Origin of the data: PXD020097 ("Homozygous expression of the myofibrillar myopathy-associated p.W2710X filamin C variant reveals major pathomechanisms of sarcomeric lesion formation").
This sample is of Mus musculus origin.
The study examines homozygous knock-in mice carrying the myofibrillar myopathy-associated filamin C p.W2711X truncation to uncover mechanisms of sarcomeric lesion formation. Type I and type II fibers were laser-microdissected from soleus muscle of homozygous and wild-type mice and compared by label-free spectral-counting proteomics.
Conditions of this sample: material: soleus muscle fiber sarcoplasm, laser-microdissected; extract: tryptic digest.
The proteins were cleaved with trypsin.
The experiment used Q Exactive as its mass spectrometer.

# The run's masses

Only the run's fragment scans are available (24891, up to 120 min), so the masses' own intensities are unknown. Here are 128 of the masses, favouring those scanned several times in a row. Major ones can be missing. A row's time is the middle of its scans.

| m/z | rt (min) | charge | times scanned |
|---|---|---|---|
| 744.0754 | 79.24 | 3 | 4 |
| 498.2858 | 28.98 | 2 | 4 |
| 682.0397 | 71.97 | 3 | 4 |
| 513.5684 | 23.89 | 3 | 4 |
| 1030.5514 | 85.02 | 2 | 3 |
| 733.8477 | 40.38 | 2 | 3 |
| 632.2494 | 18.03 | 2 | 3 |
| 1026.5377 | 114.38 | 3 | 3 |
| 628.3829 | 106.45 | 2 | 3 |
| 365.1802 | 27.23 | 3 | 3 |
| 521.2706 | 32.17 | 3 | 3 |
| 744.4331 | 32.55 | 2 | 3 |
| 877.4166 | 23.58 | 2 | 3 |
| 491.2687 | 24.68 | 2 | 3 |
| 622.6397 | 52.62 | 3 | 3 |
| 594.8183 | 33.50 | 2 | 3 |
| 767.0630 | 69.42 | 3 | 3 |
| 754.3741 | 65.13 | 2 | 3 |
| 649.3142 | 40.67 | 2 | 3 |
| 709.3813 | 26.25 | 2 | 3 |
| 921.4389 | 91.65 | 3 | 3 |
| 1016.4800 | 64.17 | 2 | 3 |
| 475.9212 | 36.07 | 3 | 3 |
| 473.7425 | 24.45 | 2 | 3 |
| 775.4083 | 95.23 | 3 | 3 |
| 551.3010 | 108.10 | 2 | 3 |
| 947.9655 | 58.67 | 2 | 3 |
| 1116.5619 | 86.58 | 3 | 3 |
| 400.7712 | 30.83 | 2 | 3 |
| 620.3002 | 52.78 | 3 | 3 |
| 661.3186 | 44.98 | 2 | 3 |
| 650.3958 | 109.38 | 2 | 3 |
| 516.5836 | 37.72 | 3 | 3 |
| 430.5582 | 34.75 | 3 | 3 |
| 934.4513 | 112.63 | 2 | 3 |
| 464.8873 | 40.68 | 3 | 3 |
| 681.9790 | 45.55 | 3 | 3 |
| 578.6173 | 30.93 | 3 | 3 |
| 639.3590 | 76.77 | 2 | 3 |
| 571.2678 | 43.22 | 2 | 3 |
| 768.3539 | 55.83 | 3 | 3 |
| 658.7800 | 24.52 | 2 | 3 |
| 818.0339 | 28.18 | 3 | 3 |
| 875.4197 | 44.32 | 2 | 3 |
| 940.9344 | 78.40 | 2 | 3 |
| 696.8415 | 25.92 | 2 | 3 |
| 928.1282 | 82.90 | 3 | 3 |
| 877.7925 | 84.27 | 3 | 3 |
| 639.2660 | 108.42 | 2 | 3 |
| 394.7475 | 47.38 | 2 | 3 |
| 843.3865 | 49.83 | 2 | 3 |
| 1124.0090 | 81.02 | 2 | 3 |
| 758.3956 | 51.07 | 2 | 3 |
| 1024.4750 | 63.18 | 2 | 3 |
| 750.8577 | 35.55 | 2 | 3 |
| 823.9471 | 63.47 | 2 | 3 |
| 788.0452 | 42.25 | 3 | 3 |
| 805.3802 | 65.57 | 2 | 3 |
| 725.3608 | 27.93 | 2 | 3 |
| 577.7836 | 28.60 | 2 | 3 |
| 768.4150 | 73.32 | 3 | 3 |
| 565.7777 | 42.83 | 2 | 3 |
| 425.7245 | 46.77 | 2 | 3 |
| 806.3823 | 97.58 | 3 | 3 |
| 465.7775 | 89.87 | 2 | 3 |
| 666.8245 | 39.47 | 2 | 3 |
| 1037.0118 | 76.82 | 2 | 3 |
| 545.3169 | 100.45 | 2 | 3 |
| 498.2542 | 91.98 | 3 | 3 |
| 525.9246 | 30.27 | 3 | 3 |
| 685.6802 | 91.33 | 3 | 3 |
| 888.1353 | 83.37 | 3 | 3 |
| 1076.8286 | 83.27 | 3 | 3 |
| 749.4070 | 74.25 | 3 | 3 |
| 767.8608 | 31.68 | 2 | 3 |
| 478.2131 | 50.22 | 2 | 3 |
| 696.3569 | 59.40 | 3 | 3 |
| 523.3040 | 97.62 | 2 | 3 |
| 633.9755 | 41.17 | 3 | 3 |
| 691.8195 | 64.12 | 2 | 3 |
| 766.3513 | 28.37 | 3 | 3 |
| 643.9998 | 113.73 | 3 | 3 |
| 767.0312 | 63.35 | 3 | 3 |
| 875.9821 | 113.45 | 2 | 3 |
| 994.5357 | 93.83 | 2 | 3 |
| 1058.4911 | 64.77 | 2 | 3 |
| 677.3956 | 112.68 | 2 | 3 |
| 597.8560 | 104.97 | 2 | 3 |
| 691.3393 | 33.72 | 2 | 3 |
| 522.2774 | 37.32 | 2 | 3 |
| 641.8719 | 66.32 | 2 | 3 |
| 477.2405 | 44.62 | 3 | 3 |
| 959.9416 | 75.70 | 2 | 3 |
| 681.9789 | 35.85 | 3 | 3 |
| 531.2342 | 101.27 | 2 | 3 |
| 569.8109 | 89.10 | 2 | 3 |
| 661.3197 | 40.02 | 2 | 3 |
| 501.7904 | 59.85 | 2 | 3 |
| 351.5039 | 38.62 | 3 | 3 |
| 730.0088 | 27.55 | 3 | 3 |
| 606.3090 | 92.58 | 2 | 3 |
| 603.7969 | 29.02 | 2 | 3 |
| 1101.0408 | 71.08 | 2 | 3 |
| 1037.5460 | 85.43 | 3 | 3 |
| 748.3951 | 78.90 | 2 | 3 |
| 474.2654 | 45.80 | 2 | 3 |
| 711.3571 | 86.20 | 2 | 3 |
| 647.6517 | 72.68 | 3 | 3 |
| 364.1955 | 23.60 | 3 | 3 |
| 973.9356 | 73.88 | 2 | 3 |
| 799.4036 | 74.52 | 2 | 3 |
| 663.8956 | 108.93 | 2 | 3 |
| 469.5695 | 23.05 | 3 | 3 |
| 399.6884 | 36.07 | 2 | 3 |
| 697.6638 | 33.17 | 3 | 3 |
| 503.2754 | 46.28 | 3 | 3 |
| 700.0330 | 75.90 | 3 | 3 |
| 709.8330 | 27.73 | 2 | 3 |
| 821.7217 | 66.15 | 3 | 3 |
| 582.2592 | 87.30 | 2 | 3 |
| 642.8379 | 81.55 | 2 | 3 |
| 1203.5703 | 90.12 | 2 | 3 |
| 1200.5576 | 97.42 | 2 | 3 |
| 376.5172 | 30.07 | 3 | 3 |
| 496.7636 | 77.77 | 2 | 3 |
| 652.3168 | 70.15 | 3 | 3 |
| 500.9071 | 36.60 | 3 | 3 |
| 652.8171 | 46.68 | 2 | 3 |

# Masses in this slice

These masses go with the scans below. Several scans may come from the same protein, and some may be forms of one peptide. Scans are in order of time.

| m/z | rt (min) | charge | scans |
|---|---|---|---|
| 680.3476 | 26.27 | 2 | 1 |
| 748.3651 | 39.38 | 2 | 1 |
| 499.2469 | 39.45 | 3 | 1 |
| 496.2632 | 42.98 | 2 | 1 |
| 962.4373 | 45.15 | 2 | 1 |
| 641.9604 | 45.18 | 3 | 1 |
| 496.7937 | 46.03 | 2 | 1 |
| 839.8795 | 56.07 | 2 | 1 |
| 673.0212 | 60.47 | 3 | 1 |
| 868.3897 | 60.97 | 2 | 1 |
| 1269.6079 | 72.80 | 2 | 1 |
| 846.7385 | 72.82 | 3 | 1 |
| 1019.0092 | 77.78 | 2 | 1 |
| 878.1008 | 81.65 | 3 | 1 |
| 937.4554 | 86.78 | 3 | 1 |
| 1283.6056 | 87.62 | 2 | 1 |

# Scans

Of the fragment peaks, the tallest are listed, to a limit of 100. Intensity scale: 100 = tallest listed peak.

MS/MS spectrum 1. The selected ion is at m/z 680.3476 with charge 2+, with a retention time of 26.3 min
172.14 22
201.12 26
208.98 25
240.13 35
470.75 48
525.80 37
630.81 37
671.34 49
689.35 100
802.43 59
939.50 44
Top candidate: VTGYHLEQK[Formyl]EK
Reliability: 65%
Close rivals: VTGYHLEQKEK[Formyl] 20%; none of these 15%
Too few site-determining ions to place the modification firmly.
From: Titin (Ttn, A2ASS6)
Annotated peaks (top candidate): 201.12 b2, 240.13 b3-H2O, 630.81 y10 2+, 671.34 b6, 689.35 y5, 802.43 y6, 939.50 y7

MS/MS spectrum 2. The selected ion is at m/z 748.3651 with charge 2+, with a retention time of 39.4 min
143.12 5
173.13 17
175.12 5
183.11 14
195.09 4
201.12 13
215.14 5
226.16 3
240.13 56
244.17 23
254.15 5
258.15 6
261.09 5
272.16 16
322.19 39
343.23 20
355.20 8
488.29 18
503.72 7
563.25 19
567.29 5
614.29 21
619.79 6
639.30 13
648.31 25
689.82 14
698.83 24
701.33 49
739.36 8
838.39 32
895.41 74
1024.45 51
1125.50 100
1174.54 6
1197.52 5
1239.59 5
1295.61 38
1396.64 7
Top candidate: VTGLTEGHSYEFR
Reliability: 99%
From: Titin (Ttn, A2ASS6)
Annotated peaks: 173.13 a2, 175.12 y1, 183.11 b2-H2O, 195.09 int. GH, 201.12 b2, 215.14 int. LT, 240.13 b3-H2O, 254.15 int. TGL-H2O, 258.15 b3, 272.16 int. TGL, 322.19 y2, 503.72 y8-H2O 2+, 563.25 y9 2+, 614.29 y4, 619.79 y10 2+, 639.30 y11-H2O 2+, 648.31 y11 2+, 689.82 y12-H2O 2+, 698.83 y12 2+, 701.33 y5, 739.36 precursor-H2O 2+, 838.39 y6, 895.41 y7, 1024.45 y8, 1125.50 y9, 1174.54 b11, 1295.61 y11, 1396.64 y12

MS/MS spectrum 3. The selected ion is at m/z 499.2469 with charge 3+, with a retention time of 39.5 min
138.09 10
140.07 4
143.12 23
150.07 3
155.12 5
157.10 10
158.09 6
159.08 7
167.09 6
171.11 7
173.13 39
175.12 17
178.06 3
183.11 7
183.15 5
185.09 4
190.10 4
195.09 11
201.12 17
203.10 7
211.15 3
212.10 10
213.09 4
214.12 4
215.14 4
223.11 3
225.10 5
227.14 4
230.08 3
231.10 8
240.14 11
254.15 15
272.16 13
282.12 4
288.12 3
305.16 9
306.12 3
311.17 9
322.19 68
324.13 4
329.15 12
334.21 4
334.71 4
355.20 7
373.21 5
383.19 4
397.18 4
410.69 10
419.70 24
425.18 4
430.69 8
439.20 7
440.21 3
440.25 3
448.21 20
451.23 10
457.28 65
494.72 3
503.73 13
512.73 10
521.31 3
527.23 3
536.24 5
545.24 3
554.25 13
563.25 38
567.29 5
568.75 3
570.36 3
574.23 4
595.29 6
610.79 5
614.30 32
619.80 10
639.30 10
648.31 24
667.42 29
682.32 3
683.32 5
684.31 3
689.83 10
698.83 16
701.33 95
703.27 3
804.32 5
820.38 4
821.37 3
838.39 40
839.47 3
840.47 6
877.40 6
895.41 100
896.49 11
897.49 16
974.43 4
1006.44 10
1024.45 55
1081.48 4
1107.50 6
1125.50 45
The same neutral mass as scan 2, at another charge and at about the same time. Shared peaks include scan 2's y6, y7, y8, y9, y9 2+, y10 2+, y11 2+ and y12 2+.
Top candidate: VTGLTEGHSYEFR
Reliability: 90%
From: Titin (Ttn, A2ASS6)
Annotated peaks: 143.12 int. GL-CO, 158.09 y1-NH3, 159.08 int. TG, 167.09 int. GH-CO, 171.11 int. GL, 173.13 a2, 175.12 y1, 183.11 b2-H2O, 195.09 int. GH, 201.12 b2, 203.10 int. TE-CO, 213.09 int. TE-H2O, 215.14 int. LT, 225.10 int. HS, 231.10 int. TE, 240.14 b3-H2O, 254.15 int. TGL-H2O, 272.16 int. TGL, 282.12 int. GHS, 288.12 int. TEG, 305.16 y2-NH3, 306.12 int. EGH-H2O, 322.19 y2, 324.13 int. EGH, 373.21 int. TGLT, 410.69 y6-H2O 2+, 419.70 y6 2+, 425.18 int. TEGH, 439.20 y7-H2O 2+, 448.21 y7 2+, 451.23 y3, 503.73 y8-H2O 2+, 512.73 y8 2+, 554.25 y9-H2O 2+, 563.25 y9 2+, 610.79 y10-H2O 2+, 614.30 y4, 619.80 y10 2+, 639.30 y11-H2O 2+, 648.31 y11 2+, 683.32 y5-H2O, 689.83 y12-H2O 2+, 698.83 y12 2+, 701.33 y5, 820.38 y6-H2O, 821.37 y6-NH3, 838.39 y6, 877.40 y7-H2O, 895.41 y7, 1006.44 y8-H2O, 1024.45 y8, 1107.50 y9-H2O, 1125.50 y9
Looks chimeric with: VGGDPIPNVK, 2+, precursor 498.28. Ions: 157.10 b2, 214.12 b3, 329.15 b4, 457.28 y4, 570.36 y5, 667.42 y6, 839.47 y8, 896.49 y9

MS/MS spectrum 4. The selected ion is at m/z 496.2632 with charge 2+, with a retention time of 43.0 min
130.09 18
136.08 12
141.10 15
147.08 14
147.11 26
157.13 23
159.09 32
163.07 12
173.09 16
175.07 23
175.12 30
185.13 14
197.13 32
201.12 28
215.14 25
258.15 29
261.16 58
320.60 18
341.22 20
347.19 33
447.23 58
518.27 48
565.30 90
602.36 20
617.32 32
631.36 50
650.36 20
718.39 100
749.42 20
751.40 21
Top candidate: SSVSLAWNK
Reliability: 99%
From: Titin (Ttn, A2ASS6)
Annotated peaks: 130.09 y1-NH3, 147.08 a2, 147.11 y1, 157.13 int. LA-CO, 159.09 immonium W, 175.07 b2, 185.13 int. LA, 201.12 int. SL, 261.16 y2, 447.23 y3, 518.27 y4, 631.36 y5, 718.39 y6

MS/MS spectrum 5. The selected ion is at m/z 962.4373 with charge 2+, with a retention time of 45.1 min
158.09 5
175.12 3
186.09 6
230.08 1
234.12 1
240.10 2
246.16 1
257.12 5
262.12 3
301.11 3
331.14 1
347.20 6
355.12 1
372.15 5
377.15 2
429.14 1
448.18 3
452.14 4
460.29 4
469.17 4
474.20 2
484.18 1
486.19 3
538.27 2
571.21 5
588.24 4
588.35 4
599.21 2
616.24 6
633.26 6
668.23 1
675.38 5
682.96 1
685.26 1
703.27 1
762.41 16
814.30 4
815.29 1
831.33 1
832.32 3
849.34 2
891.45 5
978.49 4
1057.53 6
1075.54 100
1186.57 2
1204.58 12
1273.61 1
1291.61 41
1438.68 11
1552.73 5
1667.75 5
Top candidate: NAADNFSEPSESSGAITAR
Reliability: 99%
From: Titin (Ttn, A2ASS6)
Annotated peaks: 158.09 a2, 175.12 y1, 186.09 b2, 230.08 int. DN, 234.12 int. NF-CO, 240.10 b3-NH3, 246.16 y2, 257.12 b3, 262.12 int. NF, 301.11 int. ADN, 347.20 y3, 355.12 b4-NH3, 372.15 b4, 377.15 int. DNF, 448.18 int. ADNF, 460.29 y4, 469.17 b5-NH3, 486.19 b5, 538.27 y11 2+, 588.35 y6, 616.24 b6-NH3, 633.26 b6, 675.38 y7, 703.27 b7-NH3, 762.41 y8, 831.33 b8-H2O, 849.34 b8, 891.45 y9, 978.49 y10, 1057.53 y11-H2O, 1075.54 y11, 1186.57 y12-H2O, 1204.58 y12, 1273.61 y13-H2O, 1291.61 y13, 1438.68 y14, 1552.73 y15, 1667.75 y16

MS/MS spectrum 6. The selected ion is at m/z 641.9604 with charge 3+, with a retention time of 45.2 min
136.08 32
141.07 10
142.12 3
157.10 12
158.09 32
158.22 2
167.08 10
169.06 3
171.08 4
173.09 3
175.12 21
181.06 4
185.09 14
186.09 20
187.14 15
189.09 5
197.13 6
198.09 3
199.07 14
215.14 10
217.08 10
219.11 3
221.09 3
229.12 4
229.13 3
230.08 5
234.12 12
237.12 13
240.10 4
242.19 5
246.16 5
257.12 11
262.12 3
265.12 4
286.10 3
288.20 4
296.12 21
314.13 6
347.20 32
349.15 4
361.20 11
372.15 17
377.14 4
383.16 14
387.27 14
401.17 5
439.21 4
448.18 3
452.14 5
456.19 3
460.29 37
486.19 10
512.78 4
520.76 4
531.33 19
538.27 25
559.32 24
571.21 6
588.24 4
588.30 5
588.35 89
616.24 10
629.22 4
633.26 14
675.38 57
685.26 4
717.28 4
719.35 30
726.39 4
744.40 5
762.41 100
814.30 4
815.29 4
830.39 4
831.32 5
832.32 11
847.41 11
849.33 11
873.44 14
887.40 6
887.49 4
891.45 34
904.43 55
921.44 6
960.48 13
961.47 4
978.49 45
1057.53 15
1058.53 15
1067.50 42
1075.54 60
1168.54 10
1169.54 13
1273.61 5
Same neutral mass as scan 5, in a different charge state and at about the same time. Recurring here: that scan's y4, y6, y7, y8, y9, y10, y11 and y11 2+.
Top candidate: NAADNFSEPSESSGAITAR
Reliability: 99%
From: Titin (Ttn, A2ASS6)
Annotated peaks: 157.10 int. PS-CO, 158.09 a2, 167.08 int. PS-H2O, 169.06 b2-NH3, 173.09 int. TA, 175.12 y1, 185.09 int. PS, 186.09 b2, 189.09 int. SE-CO, 199.07 int. SE-H2O, 217.08 int. SE, 229.13 a3, 230.08 int. DN, 234.12 int. NF-CO, 240.10 b3-NH3, 246.16 y2, 257.12 b3, 262.12 int. NF, 296.12 int. SEP-H2O, 314.13 int. SEP, 347.20 y3, 349.15 int. NFS, 372.15 b4, 377.14 int. DNF, 401.17 int. SEPS, 448.18 int. ADNF, 460.29 y4, 486.19 b5, 531.33 y5, 538.27 y11 2+, 588.35 y6, 616.24 b6-NH3, 633.26 b6, 675.38 y7, 744.40 y8-H2O, 762.41 y8, 831.32 b8-H2O, 832.32 b8-NH3, 849.33 b8, 873.44 y9-H2O, 891.45 y9, 960.48 y10-H2O, 961.47 y10-NH3, 978.49 y10, 1057.53 y11-H2O, 1058.53 y11-H2O isotope, 1075.54 y11
Looks chimeric with: ITYGQC[Carbamidomethyl]GDVLR, 2+, precursor 641.31. Ions: 215.14 b2, 288.20 y2, 387.27 y3, 559.32 y5, 719.35 y6, 847.41 y7, 904.43 y8, 1067.50 y9, 1168.54 y10

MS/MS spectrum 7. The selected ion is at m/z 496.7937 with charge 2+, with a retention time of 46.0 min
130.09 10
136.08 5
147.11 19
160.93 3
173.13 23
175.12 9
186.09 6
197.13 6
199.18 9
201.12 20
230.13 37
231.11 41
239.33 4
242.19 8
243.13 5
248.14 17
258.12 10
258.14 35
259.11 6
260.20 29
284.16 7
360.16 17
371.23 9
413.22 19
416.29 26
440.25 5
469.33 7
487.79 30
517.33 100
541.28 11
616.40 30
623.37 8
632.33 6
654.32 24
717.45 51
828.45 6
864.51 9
Top candidate: QFTVTK[Formyl]LK
Reliability: 90%
From: Titin (Ttn, A2ASS6)
Annotated peaks: 130.09 y1-NH3, 147.11 y1, 173.13 int. TV-CO, 201.12 int. TV, 242.19 y2-H2O, 248.14 a2, 258.12 b2-H2O, 258.14 int. TK[Formyl], 259.11 b2-NH3, 260.20 y2, 360.16 b3-NH3, 371.23 int. TK[Formyl]L, 416.29 y3, 487.79 precursor-H2O 2+, 517.33 y4, 616.40 y5, 717.45 y6, 864.51 y7

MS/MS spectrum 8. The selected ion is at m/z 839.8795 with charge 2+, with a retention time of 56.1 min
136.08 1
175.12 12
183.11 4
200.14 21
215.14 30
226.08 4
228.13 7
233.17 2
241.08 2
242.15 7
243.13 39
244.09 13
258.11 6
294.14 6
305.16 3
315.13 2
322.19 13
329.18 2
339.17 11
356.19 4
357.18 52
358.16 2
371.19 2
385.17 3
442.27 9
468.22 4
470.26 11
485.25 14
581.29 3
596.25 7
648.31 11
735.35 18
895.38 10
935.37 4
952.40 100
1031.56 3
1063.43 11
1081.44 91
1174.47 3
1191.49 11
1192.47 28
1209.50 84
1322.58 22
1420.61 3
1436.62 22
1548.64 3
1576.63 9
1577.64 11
Top candidate: IENLQEGC[Carbamidomethyl]SYYFR
Reliability: 99%
From: Titin (Ttn, A2ASS6)
Annotated peaks: 136.08 immonium Y, 175.12 y1, 200.14 int. NL-CO, 215.14 a2, 226.08 int. EN-H2O, 228.13 int. NL, 242.15 int. LQ, 243.13 b2, 244.09 int. EN, 258.11 int. QE, 305.16 y2-NH3, 315.13 int. QEG, 322.19 y2, 329.18 a3, 339.17 b3-H2O, 356.19 int. NLQ, 357.18 b3, 371.19 int. LQE, 442.27 a4, 468.22 y3-NH3, 470.26 b4, 485.25 y3, 581.29 b5-NH3, 596.25 y9-H2O 2+, 648.31 y4, 735.35 y5, 895.38 y6, 935.37 y7-NH3, 952.40 y7, 1063.43 y8-H2O, 1081.44 y8, 1191.49 y9-H2O, 1192.47 y9-NH3, 1209.50 y9, 1322.58 y10, 1436.62 y11, 1548.64 y12-NH3

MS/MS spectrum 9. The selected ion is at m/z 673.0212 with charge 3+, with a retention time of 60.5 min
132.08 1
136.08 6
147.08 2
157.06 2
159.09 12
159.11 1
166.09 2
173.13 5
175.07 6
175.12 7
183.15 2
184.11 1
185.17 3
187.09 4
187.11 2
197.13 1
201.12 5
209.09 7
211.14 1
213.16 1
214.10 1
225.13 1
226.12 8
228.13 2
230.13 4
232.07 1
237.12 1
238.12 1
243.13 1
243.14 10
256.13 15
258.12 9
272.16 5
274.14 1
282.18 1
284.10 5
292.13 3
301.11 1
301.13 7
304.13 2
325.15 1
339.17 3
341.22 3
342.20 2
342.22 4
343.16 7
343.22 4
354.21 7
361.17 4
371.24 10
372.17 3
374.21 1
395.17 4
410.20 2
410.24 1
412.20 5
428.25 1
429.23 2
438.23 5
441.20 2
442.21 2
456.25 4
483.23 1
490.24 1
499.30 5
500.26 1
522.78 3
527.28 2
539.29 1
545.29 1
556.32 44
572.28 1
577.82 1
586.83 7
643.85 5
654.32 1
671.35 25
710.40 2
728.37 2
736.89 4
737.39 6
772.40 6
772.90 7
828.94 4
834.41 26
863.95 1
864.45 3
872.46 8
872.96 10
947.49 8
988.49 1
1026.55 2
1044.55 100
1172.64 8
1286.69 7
Against scan 4, this peptide measures about 1025.53 Da heavier. Shared peaks include that scan's b2. Moved by the same mass: that scan's y1 to 1172.64 (y11 here), y2 to 1286.69 (y12 here).
Top candidate: SSVSLAWNKPIYDGGAPVR
Reliability: 99%
From: Titin (Ttn, A2ASS6)
Annotated peaks: 136.08 immonium Y, 147.08 a2, 157.06 b2-H2O, 159.09 immonium W, 159.11 int. SV-CO, 173.13 int. SL-CO, 175.07 b2, 175.12 y1, 183.15 int. PI-CO, 187.11 int. SV, 197.13 int. PV, 201.12 int. SL, 211.14 int. PI, 226.12 int. GAP, 230.13 int. AW-CO, 243.14 int. NK, 256.13 b3-H2O, 258.12 int. AW, 272.16 int. SLA, 274.14 b3, 301.11 int. DGGA, 301.13 int. WN, 343.16 b4-H2O, 354.21 y3-NH3, 361.17 b4, 371.24 y3, 372.17 int. AWN, 374.21 int. PIY, 429.23 int. WNK, 456.25 b5-H2O, 499.30 y5, 500.26 int. AWNK, 522.78 y10 2+, 527.28 b6-H2O, 539.29 y6-NH3, 545.29 b6, 556.32 y6, 577.82 y11-H2O 2+, 586.83 y11 2+, 643.85 y12 2+, 654.32 y7-NH3, 671.35 y7, 728.37 y13-NH3 2+, 736.89 y13 2+, 737.39 y13 2+ isotope, 772.40 y14 2+, 772.90 y14 2+ isotope, 828.94 y15 2+, 834.41 y8, 863.95 y16-NH3 2+, 872.46 y16 2+, 872.96 y16 2+ isotope, 947.49 y9, 1026.55 y10-H2O, 1044.55 y10, 1172.64 y11, 1286.69 y12

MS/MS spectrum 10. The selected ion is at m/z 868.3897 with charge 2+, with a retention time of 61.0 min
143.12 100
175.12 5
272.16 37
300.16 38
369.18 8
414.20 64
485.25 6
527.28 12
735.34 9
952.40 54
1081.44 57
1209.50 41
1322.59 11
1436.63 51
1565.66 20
Relative to scan 8, the neutral mass is about 57.02 Da heavier. Shared peaks include that scan's y1, y3, y5, y7, y8, y9, y10 and y11. Moved by the same mass: scan 8's b2 to 300.16, b3 to 414.20, b4 to 527.28.
Top candidate: [Carbamidomethyl]-IENLQEGC[Carbamidomethyl]SYYFR
Reliability: 80%
Close rivals: none of these 20%
From: Titin (Ttn, A2ASS6), if the peptide is right
Annotated peaks: 143.12 a1, 175.12 y1, 272.16 a2, 300.16 b2, 414.20 b3, 485.25 y3, 527.28 b4, 735.34 y5, 952.40 y7, 1081.44 y8, 1209.50 y9, 1322.59 y10, 1436.63 y11, 1565.66 y12

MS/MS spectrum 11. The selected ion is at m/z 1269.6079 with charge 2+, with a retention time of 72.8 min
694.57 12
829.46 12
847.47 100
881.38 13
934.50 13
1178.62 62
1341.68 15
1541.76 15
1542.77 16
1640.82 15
Top candidate: SSYSESSAVVAEYPFSPPGPPGTPK
Reliability: 90%
From: Titin (Ttn, A2ASS6)
Annotated peaks: 829.46 y9-H2O, 847.47 y9, 934.50 y10, 1178.62 y12, 1341.68 y13, 1541.76 y15, 1542.77 y15 isotope, 1640.82 y16

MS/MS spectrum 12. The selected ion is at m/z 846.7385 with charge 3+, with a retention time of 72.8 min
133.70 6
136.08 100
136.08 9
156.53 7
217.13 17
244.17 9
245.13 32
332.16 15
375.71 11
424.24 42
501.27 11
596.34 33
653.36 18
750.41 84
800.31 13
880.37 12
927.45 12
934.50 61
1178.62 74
Top candidate: SSYSESSAVVAEYPFSPPGPPGTPK
Reliability: 90%
From: Titin (Ttn, A2ASS6)
Annotated peaks: 136.08 immonium Y, 217.13 int. PF-CO, 244.17 y2, 245.13 int. PF, 332.16 int. PFS, 375.71 y8 2+, 424.24 y9 2+, 596.34 y6, 653.36 y7, 750.41 y8, 880.37 b9-H2O, 934.50 y10, 1178.62 y12

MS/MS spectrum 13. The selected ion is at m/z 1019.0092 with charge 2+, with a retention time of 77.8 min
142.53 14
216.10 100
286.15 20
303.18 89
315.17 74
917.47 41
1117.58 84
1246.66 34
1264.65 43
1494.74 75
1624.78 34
Top candidate: TNVVETEFTVTGLVEDQR
Reliability: 90%
From: Titin (Ttn, A2ASS6)
Annotated peaks: 216.10 b2, 286.15 y2-NH3, 303.18 y2, 315.17 b3, 917.47 y8, 1117.58 y10, 1264.65 y11, 1494.74 y13

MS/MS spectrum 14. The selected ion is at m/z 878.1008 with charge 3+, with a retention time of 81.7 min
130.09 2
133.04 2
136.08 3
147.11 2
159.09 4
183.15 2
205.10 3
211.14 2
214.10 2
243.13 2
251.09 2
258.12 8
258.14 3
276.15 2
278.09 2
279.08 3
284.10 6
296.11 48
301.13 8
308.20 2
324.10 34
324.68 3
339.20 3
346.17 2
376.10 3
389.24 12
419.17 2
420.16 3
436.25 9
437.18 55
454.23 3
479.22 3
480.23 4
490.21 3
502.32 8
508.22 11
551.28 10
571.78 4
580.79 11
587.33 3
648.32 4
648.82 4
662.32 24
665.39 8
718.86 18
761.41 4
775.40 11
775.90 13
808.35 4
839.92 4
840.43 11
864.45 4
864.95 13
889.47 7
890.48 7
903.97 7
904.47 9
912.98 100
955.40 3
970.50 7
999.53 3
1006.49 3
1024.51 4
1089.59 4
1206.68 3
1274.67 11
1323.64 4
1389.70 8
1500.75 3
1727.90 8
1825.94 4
Top candidate: C[Carbamidomethyl]YLAWNPPLQDGGASISHYIIEK
Reliability: 99%
From: Titin (Ttn, A2ASS6)
Annotated peaks: 130.09 y1-NH3, 133.04 a1, 136.08 immonium Y, 147.11 y1, 159.09 immonium W, 183.15 int. PL-CO, 211.14 int. PL, 243.13 int. IE, 258.12 int. AW, 258.14 y2-H2O, 276.15 y2, 296.11 a2, 301.13 int. WN, 308.20 int. PPL, 324.10 b2, 339.20 int. PLQ, 389.24 y3, 419.17 b3-H2O, 436.25 int. PPLQ, 437.18 b3, 454.23 int. PLQD, 480.23 a4, 490.21 b4-H2O, 502.32 y4, 508.22 b4, 551.28 int. PPLQD, 665.39 y5, 808.35 b6, 864.45 y16 2+, 889.47 y7, 890.48 y7 isotope, 903.97 y17-H2O 2+, 904.47 y17-NH3 2+, 912.98 y17 2+, 1089.59 y9, 1274.67 y12, 1389.70 y13, 1727.90 y16

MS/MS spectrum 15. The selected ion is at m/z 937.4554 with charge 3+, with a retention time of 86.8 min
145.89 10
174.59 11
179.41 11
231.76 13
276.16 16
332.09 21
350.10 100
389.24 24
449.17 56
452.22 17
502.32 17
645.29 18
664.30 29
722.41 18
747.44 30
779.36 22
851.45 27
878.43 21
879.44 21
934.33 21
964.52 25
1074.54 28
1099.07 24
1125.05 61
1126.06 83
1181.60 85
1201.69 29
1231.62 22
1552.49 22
Top candidate: DSM[Oxidation]VLTWTRPVDDGGAEIEGYILEK
Reliability: 90%
From: Titin (Ttn, A2ASS6)
Annotated peaks: 276.16 y2, 332.09 b3-H2O, 350.10 b3, 389.24 y3, 449.17 b4, 502.32 y4, 645.29 b6-H2O, 722.41 y6, 851.45 y7, 1074.54 y19 2+, 1125.05 y20 2+, 1181.60 y21 2+

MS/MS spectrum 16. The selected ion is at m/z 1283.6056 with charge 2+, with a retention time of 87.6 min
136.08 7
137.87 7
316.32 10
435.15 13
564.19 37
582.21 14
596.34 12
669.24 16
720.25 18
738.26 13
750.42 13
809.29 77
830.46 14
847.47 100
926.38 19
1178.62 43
Top candidate: [Formyl]-SSYSESSAVVAEYPFSPPGPPGTPK
Reliability: 35%
Close rivals: none of these 65%
From: Titin (Ttn, A2ASS6), if the peptide is right
Annotated peaks: 136.08 immonium Y, 435.15 b4-H2O, 564.19 b5-H2O, 582.21 b5, 596.34 y6, 669.24 b6, 738.26 b7-H2O, 750.42 y8, 809.29 b8-H2O, 847.47 y9, 926.38 b9, 1178.62 y12

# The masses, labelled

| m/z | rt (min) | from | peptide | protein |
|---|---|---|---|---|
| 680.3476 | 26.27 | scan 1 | VTGYHLEQK[Formyl]EK (site uncertain) | Ttn |
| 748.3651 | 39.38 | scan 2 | VTGLTEGHSYEFR | Ttn |
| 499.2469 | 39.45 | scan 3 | VTGLTEGHSYEFR | Ttn |
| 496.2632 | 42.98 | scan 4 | SSVSLAWNK | Ttn |
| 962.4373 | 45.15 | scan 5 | NAADNFSEPSESSGAITAR | Ttn |
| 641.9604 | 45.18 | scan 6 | NAADNFSEPSESSGAITAR | Ttn |
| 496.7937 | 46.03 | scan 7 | QFTVTK[Formyl]LK | Ttn |
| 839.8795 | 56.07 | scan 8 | IENLQEGC[Carbamidomethyl]SYYFR | Ttn |
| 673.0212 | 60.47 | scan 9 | SSVSLAWNKPIYDGGAPVR | Ttn |
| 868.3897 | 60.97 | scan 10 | [Carbamidomethyl]-IENLQEGC[Carbamidomethyl]SYYFR (uncertain) | Ttn, if the peptide is right |
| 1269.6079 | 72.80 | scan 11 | SSYSESSAVVAEYPFSPPGPPGTPK | Ttn |
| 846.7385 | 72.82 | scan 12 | SSYSESSAVVAEYPFSPPGPPGTPK | Ttn |
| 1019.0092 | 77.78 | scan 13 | TNVVETEFTVTGLVEDQR | Ttn |
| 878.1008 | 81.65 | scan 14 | C[Carbamidomethyl]YLAWNPPLQDGGASISHYIIEK | Ttn |
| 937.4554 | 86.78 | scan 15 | DSM[Oxidation]VLTWTRPVDDGGAEIEGYILEK | Ttn |
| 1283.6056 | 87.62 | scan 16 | [Formyl]-SSYSESSAVVAEYPFSPPGPPGTPK (only a guess) | Ttn, if the peptide is right |

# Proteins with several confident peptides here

- Scans 1, 2, 3, 4, 5, 6, 7, 8, 9, 11, 12, 13, 14 and 15: 11 peptides of Titin (Ttn, A2ASS6). These scans cover residues 26325-26335, 26444-26461, 26470-26488, 26608-26630, 26705-26729, 26752-26764, 26806-26824, 26851-26858, 27048-27060 and 27359-27383 of its 35213 residues. Scans 10 and 16 may belong here too.